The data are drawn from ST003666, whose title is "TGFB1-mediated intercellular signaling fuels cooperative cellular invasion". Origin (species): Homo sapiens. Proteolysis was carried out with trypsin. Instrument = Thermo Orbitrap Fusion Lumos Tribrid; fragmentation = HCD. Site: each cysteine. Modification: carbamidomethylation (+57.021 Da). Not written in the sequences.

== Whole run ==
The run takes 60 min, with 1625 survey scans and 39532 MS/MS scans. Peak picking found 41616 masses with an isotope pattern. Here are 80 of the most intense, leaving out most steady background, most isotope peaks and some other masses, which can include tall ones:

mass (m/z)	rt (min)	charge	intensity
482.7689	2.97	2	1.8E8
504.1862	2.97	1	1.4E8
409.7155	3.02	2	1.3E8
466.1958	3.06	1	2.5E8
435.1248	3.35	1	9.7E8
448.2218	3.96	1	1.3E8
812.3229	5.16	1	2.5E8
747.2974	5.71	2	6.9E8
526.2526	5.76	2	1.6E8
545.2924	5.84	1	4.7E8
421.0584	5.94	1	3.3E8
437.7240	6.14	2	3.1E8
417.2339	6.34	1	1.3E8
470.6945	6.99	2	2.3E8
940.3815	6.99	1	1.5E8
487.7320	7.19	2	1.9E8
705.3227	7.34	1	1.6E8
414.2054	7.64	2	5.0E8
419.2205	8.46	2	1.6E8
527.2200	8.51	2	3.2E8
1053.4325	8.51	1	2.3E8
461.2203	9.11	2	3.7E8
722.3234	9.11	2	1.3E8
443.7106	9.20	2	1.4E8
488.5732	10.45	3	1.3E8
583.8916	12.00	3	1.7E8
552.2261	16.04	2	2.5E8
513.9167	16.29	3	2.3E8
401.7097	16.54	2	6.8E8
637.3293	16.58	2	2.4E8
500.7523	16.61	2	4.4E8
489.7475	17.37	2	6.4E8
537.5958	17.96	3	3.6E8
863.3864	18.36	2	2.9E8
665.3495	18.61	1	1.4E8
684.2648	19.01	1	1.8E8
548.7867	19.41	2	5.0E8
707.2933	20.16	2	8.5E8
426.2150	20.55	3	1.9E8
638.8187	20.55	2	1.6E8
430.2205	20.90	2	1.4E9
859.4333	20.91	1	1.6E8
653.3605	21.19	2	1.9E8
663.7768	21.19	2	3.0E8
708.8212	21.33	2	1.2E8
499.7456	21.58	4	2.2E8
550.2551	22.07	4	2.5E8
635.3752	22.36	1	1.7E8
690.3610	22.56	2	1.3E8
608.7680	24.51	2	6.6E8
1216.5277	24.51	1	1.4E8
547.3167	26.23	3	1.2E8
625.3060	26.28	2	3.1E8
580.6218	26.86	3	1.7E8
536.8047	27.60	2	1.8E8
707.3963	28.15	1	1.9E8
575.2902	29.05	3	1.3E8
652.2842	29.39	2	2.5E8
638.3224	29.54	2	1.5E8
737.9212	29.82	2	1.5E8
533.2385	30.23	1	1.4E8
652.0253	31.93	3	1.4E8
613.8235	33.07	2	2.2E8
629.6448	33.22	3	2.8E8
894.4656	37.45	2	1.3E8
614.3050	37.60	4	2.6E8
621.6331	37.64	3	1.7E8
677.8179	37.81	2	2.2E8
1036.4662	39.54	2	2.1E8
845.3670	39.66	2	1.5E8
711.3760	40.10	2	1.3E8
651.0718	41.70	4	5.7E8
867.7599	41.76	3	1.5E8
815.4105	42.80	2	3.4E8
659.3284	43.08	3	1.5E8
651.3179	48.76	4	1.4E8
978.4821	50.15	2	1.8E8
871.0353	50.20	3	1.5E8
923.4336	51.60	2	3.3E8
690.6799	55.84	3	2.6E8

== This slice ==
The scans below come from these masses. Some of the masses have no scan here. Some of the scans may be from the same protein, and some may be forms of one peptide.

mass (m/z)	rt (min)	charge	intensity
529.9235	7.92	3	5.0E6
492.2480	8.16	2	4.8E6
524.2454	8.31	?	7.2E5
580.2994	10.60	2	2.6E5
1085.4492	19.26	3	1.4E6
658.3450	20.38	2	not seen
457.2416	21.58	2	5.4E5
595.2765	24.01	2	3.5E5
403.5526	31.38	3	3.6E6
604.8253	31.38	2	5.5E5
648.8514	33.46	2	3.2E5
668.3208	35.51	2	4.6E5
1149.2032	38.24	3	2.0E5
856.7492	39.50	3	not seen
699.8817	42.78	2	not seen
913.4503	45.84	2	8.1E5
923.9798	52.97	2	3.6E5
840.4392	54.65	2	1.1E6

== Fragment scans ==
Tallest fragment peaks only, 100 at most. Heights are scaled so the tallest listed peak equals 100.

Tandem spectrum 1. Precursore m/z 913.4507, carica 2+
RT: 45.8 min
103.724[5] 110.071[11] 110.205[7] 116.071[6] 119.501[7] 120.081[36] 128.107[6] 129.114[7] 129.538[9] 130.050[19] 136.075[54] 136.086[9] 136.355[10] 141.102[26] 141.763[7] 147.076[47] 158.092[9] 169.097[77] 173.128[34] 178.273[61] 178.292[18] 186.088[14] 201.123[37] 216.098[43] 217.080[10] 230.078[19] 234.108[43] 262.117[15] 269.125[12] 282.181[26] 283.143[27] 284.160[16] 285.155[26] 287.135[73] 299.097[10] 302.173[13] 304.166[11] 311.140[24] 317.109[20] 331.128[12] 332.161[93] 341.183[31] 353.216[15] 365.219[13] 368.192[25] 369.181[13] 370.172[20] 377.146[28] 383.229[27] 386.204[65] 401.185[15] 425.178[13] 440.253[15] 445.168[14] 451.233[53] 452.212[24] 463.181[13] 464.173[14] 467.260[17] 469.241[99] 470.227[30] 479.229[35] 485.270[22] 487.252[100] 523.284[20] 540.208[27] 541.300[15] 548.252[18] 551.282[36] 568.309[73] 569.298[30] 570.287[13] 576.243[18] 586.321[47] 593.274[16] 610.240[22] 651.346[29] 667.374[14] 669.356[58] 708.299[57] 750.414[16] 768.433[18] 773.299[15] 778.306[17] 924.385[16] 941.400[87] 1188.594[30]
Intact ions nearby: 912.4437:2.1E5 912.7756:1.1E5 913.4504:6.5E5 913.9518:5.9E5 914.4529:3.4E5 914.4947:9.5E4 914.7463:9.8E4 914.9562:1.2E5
Putative peptide: TVTNAVVTVPAYFNDSQ [almost certain]
Protein: Heat shock cognate 71 kDa protein (HSPA8, P11142)
Peak assignments:
  120.08 imm. F
  130.05 y1-17
  136.08 imm. Y
  147.08 y1
  173.13 a2
  201.12 b2
  216.10 y2-18
  217.08 y2-17
  234.11 y2
  269.13 int. TNA-18
  284.16 b3-18
  285.16 int. NAV
  287.14 int. TNA
  299.10 int. NDS-18
  302.17 b3
  317.11 int. NDS
  331.13 y3-18
  332.16 int. PAY
  377.15 int. FND
  386.20 int. VTNA
  445.17 y4-18
  463.18 y4
  469.24 b5-18
  470.23 b5-17
  479.23 int. PAYF
  487.25 b5
  540.21 int. YFND
  568.31 b6-18
  569.30 b6-17
  586.32 b6
  593.27 int. PAYFN
  610.24 y5
  667.37 b7-18
  708.30 int. PAYFND
  768.43 b8-18
  773.30 y6
  924.39 y8-17
  941.40 y8

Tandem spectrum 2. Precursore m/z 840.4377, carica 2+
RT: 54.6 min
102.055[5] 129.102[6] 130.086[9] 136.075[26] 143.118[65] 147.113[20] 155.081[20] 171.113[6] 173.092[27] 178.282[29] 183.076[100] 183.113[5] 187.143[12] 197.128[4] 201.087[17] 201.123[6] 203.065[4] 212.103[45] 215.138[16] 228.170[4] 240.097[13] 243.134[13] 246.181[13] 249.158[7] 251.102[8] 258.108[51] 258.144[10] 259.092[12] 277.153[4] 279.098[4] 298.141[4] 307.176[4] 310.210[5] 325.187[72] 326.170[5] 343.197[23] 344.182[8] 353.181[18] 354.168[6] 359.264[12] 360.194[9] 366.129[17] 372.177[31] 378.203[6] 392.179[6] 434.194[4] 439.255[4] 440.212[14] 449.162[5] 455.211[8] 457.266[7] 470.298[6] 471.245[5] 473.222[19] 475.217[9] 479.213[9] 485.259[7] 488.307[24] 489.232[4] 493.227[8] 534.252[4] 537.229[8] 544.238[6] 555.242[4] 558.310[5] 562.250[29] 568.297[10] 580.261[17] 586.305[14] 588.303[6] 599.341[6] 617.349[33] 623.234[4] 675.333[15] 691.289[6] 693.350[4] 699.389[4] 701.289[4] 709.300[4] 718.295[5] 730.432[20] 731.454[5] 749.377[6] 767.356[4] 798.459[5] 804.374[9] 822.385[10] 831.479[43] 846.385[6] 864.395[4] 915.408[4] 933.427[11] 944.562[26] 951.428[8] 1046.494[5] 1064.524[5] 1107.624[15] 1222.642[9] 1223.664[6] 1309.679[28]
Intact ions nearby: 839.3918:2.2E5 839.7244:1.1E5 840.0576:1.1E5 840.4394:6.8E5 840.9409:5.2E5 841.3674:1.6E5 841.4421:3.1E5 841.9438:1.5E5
Putative peptide: EAGISDYLTIEELVK [almost certain]
Protein: Plasma alpha-L-fucosidase (FUCA2, Q9BTY2)
Peak assignments:
  102.06 a1
  129.10 y1-18
  130.09 y1-17
  136.08 imm. Y
  143.12 int. GI-28
  147.11 y1
  171.11 int. GI
  173.09 a2
  183.08 b2-18
  183.11 int. IS-18
  187.14 int. LT-28
  197.13 int. LT-18
  201.09 b2
  201.12 int. IS
  203.07 int. SD
  215.14 int. LT
  228.17 y2-18
  240.10 b3-18
  243.13 int. IE
  246.18 y2
  249.16 int. YL-28
  251.10 int. DY-28
  258.11 b3
  258.14 int. GIS
  259.09 int. EE
  277.15 int. YL
  279.10 int. DY
  326.17 int. TIE-18
  344.18 int. TIE
  353.18 b4-18
  354.17 int. IEE-18
  359.26 y3
  360.19 int. YLT-18
  366.13 int. SDY
  372.18 int. IEE
  378.20 int. YLT
  392.18 int. DYL
  440.21 b5-18
  457.27 int. LTIE
  470.30 y4-18
  471.25 int. EELV
  473.22 int. TIEE
  479.21 int. ISDY
  485.26 int. IEEL
  488.31 y4
  493.23 int. DYLT
  555.24 b6-18
  599.34 y5-18
  617.35 y5
  718.30 b7-18
  730.43 y6
  831.48 y7
  944.56 y8
  1107.62 y9
  1309.68 y11

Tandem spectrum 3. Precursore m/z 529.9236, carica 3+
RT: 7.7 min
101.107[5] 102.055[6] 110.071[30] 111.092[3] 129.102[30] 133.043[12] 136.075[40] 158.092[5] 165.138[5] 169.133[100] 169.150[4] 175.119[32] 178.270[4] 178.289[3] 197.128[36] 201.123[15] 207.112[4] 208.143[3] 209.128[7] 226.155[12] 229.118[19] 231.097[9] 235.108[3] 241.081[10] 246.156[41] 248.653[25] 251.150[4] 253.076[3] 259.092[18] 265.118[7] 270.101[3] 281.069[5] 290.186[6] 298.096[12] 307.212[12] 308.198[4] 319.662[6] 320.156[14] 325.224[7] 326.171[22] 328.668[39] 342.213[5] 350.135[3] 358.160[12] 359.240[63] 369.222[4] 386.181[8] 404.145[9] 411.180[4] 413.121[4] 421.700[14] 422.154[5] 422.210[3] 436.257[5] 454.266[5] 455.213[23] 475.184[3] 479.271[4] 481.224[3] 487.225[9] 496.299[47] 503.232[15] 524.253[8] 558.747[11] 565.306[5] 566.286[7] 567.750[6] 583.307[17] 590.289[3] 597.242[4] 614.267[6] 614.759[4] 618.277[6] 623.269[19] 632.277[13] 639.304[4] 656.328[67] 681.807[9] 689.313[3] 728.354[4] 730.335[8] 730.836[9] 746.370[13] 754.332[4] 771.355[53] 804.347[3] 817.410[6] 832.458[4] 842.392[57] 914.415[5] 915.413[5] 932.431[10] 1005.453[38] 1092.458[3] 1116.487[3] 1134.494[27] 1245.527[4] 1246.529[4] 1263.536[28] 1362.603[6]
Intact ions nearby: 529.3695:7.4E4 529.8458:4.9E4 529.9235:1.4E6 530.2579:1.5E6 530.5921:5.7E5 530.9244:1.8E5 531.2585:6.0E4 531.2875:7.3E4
Putative peptide: KPM[Oxidation]VHHFCMEKK [about even]; KM[Oxidation]PVHHFCMEKK [less likely]
The order of two neighbouring residues is in doubt.
Peak assignments for the leading candidate:
  101.11 a1
  102.06 imm. E
  110.07 imm. H
  129.10 y1-18
  133.04 imm. C(cam)
  208.14 b2-18
  209.13 b2-17
  226.16 b2
  421.70 y6^2
  481.22 y7-18^2
  487.23 y11^3
  524.25 p-17^3
  558.75 y8^2
  681.81 y10^2
  728.35 b6-18
  730.34 y11^2
  730.84 y11^2 iso1
  746.37 b6
  842.39 y6
  1116.49 y8
  1362.60 y10

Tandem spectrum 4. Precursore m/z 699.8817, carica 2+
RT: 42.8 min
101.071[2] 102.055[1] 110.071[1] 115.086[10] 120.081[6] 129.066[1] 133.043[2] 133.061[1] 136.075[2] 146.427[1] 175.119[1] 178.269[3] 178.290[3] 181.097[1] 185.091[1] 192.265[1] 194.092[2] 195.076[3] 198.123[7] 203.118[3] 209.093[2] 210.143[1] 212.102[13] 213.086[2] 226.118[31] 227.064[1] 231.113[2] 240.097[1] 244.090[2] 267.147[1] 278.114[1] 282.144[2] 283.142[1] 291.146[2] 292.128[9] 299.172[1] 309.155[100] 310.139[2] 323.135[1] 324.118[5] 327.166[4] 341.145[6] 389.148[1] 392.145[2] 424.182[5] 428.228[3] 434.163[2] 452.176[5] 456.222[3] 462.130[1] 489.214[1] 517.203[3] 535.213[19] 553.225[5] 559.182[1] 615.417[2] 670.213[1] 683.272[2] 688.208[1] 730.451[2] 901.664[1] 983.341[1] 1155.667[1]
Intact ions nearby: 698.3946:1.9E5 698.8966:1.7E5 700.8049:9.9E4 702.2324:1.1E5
Putative peptide: DQPGGTLDLTLIR [about even]
Protein: Transcription intermediary factor 1-beta (TRIM28, Q13263), if the peptide is right
Peak assignments:
  101.07 imm. Q
  175.12 y1
  227.06 b2-17
  244.09 b2
  323.14 b3-18
  324.12 b3-17
  341.15 b3
  615.42 y5
  730.45 y6
  1155.67 y11

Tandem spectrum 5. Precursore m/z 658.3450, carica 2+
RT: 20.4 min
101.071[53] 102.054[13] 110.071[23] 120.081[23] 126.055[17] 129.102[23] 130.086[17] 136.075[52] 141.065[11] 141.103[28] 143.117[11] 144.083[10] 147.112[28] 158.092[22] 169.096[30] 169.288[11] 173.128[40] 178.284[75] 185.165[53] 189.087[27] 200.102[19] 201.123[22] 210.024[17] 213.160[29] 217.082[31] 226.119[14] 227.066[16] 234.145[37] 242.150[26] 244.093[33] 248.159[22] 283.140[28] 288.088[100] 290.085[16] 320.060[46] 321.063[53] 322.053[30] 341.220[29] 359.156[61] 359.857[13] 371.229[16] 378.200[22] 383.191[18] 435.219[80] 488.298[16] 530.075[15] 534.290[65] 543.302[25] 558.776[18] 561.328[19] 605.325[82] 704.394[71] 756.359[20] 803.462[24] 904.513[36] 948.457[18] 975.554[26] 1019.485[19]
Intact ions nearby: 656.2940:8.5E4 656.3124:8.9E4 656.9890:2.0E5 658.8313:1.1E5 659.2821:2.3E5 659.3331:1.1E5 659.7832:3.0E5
Putative peptide: KDLGAPEGIGSGSK [highly likely]
Protein: Isoform 5 of Immunoglobulin-like and fibronectin type III domain-containing protein 1 (IGFN1, Q86VF2-5)
Peak assignments:
  102.05 imm. E
  129.10 y1-18
  130.09 y1-17
  147.11 y1
  226.12 b2-18
  234.15 y2
  378.20 y4
  435.22 y5
  605.33 y7

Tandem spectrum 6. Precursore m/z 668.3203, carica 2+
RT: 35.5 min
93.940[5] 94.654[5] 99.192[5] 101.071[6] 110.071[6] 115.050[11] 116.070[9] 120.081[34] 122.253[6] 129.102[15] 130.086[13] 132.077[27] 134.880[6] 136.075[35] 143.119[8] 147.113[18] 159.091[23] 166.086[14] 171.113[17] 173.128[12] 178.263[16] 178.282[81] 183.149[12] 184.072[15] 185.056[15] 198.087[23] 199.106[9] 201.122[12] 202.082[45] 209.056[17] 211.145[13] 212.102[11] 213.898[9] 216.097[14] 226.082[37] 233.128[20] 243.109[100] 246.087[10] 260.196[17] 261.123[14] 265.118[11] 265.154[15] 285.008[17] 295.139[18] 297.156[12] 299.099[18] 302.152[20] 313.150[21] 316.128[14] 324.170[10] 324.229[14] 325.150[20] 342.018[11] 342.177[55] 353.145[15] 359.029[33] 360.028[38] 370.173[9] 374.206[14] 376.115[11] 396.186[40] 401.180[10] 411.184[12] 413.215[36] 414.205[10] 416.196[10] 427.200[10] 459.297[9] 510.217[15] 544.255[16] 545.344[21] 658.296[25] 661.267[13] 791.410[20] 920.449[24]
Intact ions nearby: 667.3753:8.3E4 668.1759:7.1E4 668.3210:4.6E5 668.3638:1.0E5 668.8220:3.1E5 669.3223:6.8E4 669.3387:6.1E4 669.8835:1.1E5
Putative peptide: NQVAMNPTNTVF [almost certain]
Protein: Heat shock cognate 71 kDa protein (HSPA8, P11142)
Peak assignments:
  101.07 imm. Q
  120.08 imm. F
  166.09 y1
  226.08 b2-17
  243.11 b2
  265.15 y2
  295.14 int. NPT-18
  302.15 int. VAM
  313.15 int. NPT
  324.17 b3-18
  325.15 b3-17
  342.18 b3
  396.19 b4-17
  413.22 b4
  416.20 int. VAMN
  544.26 b5
  658.30 b6

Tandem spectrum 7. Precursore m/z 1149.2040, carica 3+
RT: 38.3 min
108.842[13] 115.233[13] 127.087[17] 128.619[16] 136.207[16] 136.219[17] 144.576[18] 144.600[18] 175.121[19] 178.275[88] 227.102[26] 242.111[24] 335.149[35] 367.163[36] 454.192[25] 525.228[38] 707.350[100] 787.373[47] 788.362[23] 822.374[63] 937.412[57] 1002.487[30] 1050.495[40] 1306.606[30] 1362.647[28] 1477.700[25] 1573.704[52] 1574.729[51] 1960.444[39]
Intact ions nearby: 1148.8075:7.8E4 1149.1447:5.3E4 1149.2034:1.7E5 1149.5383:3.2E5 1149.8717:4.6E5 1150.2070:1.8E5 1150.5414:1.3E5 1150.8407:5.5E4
Putative peptide: ASPSGSTSSGLEVVAPEGTSAPGGGPGTLDDSATICR [about even]
Protein: Transcription intermediary factor 1-beta (TRIM28, Q13263), if the peptide is right
Peak assignments:
  175.12 y1
  227.10 int. PE
  335.15 y2
  707.35 y6
  787.37 y16^2
  822.37 y7
  937.41 y8
  1050.50 y9
  1362.65 y13
  1573.70 y16

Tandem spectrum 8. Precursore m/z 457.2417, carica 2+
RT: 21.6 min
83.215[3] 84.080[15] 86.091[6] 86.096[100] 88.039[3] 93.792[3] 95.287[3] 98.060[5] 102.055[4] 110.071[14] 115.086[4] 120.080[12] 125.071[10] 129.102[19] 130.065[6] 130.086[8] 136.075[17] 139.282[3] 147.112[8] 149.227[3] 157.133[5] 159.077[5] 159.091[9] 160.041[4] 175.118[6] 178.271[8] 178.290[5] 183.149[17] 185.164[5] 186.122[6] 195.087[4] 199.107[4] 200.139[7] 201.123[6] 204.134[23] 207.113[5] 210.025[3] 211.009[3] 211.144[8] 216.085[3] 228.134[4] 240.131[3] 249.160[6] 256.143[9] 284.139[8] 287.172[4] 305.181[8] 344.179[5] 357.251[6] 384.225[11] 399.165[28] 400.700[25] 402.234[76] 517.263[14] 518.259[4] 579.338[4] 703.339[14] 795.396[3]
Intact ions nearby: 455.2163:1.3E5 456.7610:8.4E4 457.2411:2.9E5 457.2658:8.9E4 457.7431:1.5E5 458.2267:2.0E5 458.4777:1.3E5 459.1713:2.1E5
Putative peptide: LPWDPTGK [almost certain]
Protein: Small ribosomal subunit protein uS3 (RPS3, P23396)
Peak assignments:
  84.08 imm. K-17
  86.10 imm. L/I
  88.04 imm. D
  129.10 y1-18
  130.09 y1-17
  147.11 y1
  159.08 int. TG
  159.09 imm. W
  183.15 a2
  186.12 y2-18
  199.11 int. PT
  204.13 y2
  211.14 b2
  256.14 int. PW-28
  284.14 int. PW
  287.17 y3-18
  305.18 y3
  384.23 y4-18
  399.17 int. PWD
  400.70 y7^2
  402.23 y4
  517.26 y5
  703.34 y6

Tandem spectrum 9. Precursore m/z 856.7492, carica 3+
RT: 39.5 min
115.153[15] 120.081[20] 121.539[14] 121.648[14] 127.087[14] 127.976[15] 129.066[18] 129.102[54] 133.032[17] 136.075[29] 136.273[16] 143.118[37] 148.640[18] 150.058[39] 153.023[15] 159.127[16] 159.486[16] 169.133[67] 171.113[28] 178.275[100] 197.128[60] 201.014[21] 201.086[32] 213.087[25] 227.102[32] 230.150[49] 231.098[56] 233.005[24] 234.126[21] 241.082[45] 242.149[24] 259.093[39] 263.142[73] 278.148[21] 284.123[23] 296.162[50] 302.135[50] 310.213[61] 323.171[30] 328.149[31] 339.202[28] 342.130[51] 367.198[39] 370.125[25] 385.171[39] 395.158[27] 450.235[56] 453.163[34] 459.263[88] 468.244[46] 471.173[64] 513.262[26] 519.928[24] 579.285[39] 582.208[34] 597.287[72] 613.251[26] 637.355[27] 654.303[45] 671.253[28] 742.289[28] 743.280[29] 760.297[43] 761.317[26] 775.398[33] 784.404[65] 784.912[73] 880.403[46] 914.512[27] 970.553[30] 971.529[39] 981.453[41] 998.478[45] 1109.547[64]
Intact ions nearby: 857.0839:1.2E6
Putative peptide: EEETEAAIGAPPTATEGPETKPVLM [highly likely]
Protein: Transcription intermediary factor 1-beta (TRIM28, Q13263)
Peak assignments:
  150.06 y1
  231.10 a2
  241.08 b2-18
  242.15 int. AIG
  259.09 b2
  263.14 y2
  278.15 int. PPT-18
  284.12 int. EGP
  296.16 int. PPT
  302.14 int. TEA
  310.21 int. PVL
  323.17 int. GAPP
  328.15 int. PET
  339.20 int. IGAP
  367.20 int. APPT
  370.13 b3-18
  385.17 int. TEGP
  459.26 y4
  468.24 int. PPTAT
  471.17 b4-18
  597.29 int. PPTATE
  671.25 b6-18
  742.29 b7-18
  760.30 b7
  775.40 y15-18^2
  784.40 y15^2
  784.91 y15^2 iso1
  914.51 y8
  971.53 y9

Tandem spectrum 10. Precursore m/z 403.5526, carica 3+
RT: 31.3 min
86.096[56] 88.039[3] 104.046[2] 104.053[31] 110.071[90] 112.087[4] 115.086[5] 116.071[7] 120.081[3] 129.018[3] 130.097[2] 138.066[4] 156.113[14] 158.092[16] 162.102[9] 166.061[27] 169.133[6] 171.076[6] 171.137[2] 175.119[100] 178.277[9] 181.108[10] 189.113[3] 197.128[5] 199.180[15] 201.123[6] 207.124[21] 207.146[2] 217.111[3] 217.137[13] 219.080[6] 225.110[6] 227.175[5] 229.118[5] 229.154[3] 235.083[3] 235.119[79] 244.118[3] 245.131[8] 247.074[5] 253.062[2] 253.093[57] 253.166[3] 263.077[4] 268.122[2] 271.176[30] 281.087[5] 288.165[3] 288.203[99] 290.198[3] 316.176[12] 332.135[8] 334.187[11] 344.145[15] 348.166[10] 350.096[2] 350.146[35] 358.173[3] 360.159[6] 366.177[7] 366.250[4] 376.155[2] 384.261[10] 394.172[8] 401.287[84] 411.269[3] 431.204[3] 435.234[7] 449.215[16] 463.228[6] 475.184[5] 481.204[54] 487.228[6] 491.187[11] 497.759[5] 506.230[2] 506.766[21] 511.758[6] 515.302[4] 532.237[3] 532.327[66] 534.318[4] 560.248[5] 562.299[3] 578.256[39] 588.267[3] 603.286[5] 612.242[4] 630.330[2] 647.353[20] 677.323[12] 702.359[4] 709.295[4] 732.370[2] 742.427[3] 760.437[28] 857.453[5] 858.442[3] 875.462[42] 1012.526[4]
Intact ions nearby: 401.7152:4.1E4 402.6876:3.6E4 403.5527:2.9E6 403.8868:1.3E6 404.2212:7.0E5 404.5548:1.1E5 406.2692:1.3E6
Putative peptide: VPHDLDMLLR [almost certain]
Protein: Phospholipid transfer protein (PLTP, P55058)
Peak assignments:
  86.10 imm. L/I
  88.04 imm. D
  104.05 imm. M
  110.07 imm. H
  112.09 imm. R-17
  158.09 y1-17
  169.13 a2
  175.12 y1
  197.13 b2
  199.18 int. LL-28
  201.12 int. DL-28
  207.12 int. PH-28
  217.14 int. ML-28
  219.08 int. DM-28
  225.11 b4^2
  227.18 int. LL
  229.12 int. DL
  235.12 int. PH
  245.13 int. ML
  247.07 int. DM
  253.09 int. HD
  271.18 y2-17
  288.20 y2
  316.18 b3-18
  334.19 b3
  344.15 int. DLD
  350.15 int. PHD
  360.16 int. LDM
  366.18 int. HDL
  384.26 y3-17
  401.29 y3
  431.20 b4-18
  449.22 b4
  463.23 int. PHDL
  475.18 int. DLDM
  481.20 int. HDLD
  497.76 y8-18^2
  506.77 y8^2
  515.30 y4-17
  532.33 y4
  562.30 b5
  578.26 int. PHDLD
  630.33 y5-17
  647.35 y5
  677.32 b6
  709.30 int. PHDLDM
  742.43 y6-18
  760.44 y6
  857.45 y7-18
  858.44 y7-17
  875.46 y7
  1012.53 y8

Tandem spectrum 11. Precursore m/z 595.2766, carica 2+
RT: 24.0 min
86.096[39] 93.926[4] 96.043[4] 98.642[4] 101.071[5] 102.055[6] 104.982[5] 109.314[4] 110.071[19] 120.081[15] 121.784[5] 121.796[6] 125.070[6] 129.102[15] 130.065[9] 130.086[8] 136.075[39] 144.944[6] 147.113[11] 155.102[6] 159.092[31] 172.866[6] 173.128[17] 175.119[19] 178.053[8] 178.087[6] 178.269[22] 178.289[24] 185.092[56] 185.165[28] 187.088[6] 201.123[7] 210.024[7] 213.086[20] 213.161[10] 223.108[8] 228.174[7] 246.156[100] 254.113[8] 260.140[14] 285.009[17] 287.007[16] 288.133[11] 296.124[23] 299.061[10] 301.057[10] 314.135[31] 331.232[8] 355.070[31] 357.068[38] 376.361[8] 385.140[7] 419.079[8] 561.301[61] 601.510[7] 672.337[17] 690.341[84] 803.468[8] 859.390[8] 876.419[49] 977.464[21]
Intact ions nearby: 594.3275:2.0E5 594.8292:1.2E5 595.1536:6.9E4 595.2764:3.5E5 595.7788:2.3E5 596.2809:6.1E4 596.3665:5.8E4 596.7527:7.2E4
Putative peptide: DPTWESLDAR [almost certain]
Protein: Plasma alpha-L-fucosidase (FUCA2, Q9BTY2)
Peak assignments:
  86.10 imm. L/I
  102.06 imm. E
  159.09 imm. W
  173.13 int. SL-28
  175.12 y1
  185.09 a2
  201.12 int. SL
  213.09 b2
  246.16 y2
  260.14 int. TW-28
  288.13 int. TW
  296.12 b3-18
  314.14 b3
  561.30 y5
  672.34 y6-18
  690.34 y6
  859.39 y7-17
  876.42 y7
  977.46 y8

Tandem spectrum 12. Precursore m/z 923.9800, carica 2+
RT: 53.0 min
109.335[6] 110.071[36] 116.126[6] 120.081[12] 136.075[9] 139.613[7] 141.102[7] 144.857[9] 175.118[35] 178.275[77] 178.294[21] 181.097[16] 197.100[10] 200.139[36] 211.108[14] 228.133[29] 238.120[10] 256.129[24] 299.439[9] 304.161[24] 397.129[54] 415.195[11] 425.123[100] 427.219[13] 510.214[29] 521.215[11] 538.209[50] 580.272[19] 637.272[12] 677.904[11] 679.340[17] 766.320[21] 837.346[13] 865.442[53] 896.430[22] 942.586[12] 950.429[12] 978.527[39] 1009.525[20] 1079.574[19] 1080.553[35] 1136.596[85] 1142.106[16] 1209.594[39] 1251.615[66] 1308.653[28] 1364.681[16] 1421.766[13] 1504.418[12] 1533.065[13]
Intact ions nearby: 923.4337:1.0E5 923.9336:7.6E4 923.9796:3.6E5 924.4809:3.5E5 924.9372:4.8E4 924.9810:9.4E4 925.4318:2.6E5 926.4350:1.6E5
Putative peptide: NIGPTLDGTISVVFEER [almost certain]
Protein: Plasma alpha-L-fucosidase (FUCA2, Q9BTY2)
Peak assignments:
  120.08 imm. F
  175.12 y1
  200.14 a2
  211.11 b2-17
  228.13 b2
  238.12 int. GPT-18
  256.13 int. GPT
  304.16 y2
  415.20 y3-18
  427.22 int. PTLD
  580.27 y4
  679.34 y5
  865.44 y7
  978.53 y8
  1079.57 y9
  1136.60 y10
  1251.62 y11

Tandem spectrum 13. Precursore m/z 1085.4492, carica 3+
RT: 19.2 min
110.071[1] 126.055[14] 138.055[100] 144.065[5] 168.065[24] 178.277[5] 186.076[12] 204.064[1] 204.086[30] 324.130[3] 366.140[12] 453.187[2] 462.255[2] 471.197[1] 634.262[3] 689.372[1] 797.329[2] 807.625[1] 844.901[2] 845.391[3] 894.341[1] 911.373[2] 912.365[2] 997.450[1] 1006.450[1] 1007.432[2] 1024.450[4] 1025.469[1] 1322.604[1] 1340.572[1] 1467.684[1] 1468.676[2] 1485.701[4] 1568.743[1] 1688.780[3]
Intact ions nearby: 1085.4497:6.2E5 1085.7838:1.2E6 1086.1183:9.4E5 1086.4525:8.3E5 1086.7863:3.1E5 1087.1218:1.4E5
Putative peptide: EGHFYYNISEVK, glycosylated (about 1769 Da of glycan, composition uncertain) [highly likely]
Protein: Phospholipid transfer protein (PLTP, P55058)
Peak assignments:
  110.07 imm. H
  138.06 HexNAc fragment oxonium
  144.07 HexNAc fragment oxonium
  168.07 HexNAc-2H2O oxonium
  186.08 HexNAc-H2O oxonium
  204.09 HexNAc oxonium
  324.13 b3
  366.14 HexHexNAc oxonium
  453.19 b4-18
  462.26 y4
  471.20 b4
  634.26 b5
  689.37 y6
  797.33 b6
  844.90 Y1^2
  894.34 b7-17
  911.37 b7
  1006.45 b8-18
  1007.43 b8-17
  1024.45 b8
  1485.70 Y0
  1688.78 Y1

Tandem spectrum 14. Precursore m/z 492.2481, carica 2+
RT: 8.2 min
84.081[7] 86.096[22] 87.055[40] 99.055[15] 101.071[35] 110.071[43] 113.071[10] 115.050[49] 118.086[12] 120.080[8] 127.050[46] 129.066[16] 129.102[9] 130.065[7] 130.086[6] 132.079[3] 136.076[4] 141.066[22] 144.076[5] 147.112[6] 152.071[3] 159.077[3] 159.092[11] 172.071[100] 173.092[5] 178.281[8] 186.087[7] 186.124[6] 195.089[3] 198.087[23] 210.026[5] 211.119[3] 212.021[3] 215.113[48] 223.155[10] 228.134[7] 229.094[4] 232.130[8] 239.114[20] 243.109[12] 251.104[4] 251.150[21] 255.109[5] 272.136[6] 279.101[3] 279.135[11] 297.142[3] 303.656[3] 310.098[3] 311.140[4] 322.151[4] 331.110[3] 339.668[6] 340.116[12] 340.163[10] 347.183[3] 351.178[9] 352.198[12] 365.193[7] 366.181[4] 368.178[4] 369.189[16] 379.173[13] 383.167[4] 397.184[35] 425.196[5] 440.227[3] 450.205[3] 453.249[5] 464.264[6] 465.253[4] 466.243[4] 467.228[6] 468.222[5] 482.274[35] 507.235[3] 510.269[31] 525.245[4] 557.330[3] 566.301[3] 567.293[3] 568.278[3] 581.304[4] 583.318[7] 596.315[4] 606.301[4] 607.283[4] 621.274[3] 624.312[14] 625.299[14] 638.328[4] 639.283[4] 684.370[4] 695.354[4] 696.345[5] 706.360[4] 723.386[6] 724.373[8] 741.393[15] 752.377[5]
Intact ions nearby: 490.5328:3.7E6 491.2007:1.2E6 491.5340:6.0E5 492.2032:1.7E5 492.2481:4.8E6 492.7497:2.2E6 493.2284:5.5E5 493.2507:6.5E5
Putative peptide: no reliable match

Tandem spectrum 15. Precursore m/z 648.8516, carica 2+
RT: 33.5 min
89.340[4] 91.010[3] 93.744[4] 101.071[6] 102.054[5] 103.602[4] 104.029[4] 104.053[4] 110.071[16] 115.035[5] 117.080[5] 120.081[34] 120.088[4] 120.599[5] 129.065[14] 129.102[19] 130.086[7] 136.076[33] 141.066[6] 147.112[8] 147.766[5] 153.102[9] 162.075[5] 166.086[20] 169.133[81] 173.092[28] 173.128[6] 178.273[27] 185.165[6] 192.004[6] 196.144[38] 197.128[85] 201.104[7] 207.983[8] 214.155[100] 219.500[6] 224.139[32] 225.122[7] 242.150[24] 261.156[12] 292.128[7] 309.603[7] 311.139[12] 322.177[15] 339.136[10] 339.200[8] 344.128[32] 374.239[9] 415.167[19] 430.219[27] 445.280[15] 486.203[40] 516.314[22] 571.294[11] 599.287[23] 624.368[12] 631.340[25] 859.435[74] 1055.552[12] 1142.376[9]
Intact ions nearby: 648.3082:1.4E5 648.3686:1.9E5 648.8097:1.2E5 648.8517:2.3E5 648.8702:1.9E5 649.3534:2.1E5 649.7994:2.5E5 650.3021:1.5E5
Putative peptide: QLPVPMDAALNK [almost certain]
Protein: Ubiquitin carboxyl-terminal hydrolase 5 (USP5, P45974)
Peak assignments:
  101.07 a1
  104.05 imm. M
  129.10 y1-18
  130.09 y1-17
  147.11 y1
  214.16 a2
  224.14 b2-18
  225.12 b2-17
  242.15 b2
  261.16 y2
  322.18 b3-17
  339.20 b3
  344.13 int. PMD
  374.24 y3
  415.17 int. PMDA
  430.22 y8^2
  445.28 y4
  486.20 int. PMDAA
  516.31 y5
  599.29 int. PMDAAL
  631.34 y6
  859.44 y8
  1055.55 y10

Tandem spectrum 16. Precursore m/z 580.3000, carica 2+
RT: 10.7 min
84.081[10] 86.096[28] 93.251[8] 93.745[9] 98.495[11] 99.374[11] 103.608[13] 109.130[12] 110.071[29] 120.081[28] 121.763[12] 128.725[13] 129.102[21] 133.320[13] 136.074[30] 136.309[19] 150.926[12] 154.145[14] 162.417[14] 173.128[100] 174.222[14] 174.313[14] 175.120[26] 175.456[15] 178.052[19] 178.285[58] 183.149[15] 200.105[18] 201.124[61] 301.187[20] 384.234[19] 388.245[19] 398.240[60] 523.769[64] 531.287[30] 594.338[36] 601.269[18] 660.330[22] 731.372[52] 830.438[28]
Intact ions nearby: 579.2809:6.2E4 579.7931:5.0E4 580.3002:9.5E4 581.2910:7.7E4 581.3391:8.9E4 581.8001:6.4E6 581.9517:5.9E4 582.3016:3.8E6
Putative peptide: TVEVAEGEAVR [almost certain]
Protein: Protein LYRIC (MTDH, Q86UE4)
Peak assignments:
  173.13 a2
  175.12 y1
  201.12 b2
  531.29 y5
  660.33 y6
  731.37 y7
  830.44 y8

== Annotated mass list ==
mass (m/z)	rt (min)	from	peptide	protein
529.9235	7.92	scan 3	KPM[Oxidation]VHHFCMEKK (uncertain)	-
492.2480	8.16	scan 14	unknown	-
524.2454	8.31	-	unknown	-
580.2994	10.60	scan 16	TVEVAEGEAVR	MTDH
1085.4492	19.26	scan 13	EGHFYYNISEVK plus an N-glycan near 1769 Da; its composition is open	PLTP
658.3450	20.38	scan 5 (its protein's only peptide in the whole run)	KDLGAPEGIGSGSK	IGFN1 (rests on one peptide)
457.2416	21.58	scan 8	LPWDPTGK	RPS3
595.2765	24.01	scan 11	DPTWESLDAR	FUCA2
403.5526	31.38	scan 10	VPHDLDMLLR	PLTP
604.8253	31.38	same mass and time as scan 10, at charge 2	VPHDLDMLLR	PLTP
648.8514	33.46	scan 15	QLPVPMDAALNK	USP5
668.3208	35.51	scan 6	NQVAMNPTNTVF	HSPA8
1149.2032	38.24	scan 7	ASPSGSTSSGLEVVAPEGTSAPGGGPGTLDDSATICR (uncertain)	TRIM28, if the peptide is right
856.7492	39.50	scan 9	EEETEAAIGAPPTATEGPETKPVLM	TRIM28
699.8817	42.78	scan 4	DQPGGTLDLTLIR (uncertain)	TRIM28, if the peptide is right
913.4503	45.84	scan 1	TVTNAVVTVPAYFNDSQ	HSPA8
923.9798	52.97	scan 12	NIGPTLDGTISVVFEER	FUCA2
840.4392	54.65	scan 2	EAGISDYLTIEELVK	FUCA2

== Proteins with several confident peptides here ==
- Scans 1 and 6: 2 peptides of Heat shock cognate 71 kDa protein (HSPA8, P11142). These scans cover residues 57-68 and 138-154 of its 646 residues.
- Scans 2, 11 and 12: 3 peptides of Plasma alpha-L-fucosidase (FUCA2, Q9BTY2). These scans cover residues 35-44, 307-321 and 336-352 of its 467 residues.
- Scans 10 and 13: 2 peptides of Phospholipid transfer protein (PLTP, P55058). These scans cover residues 58-69 and 295-304 of its 493 residues.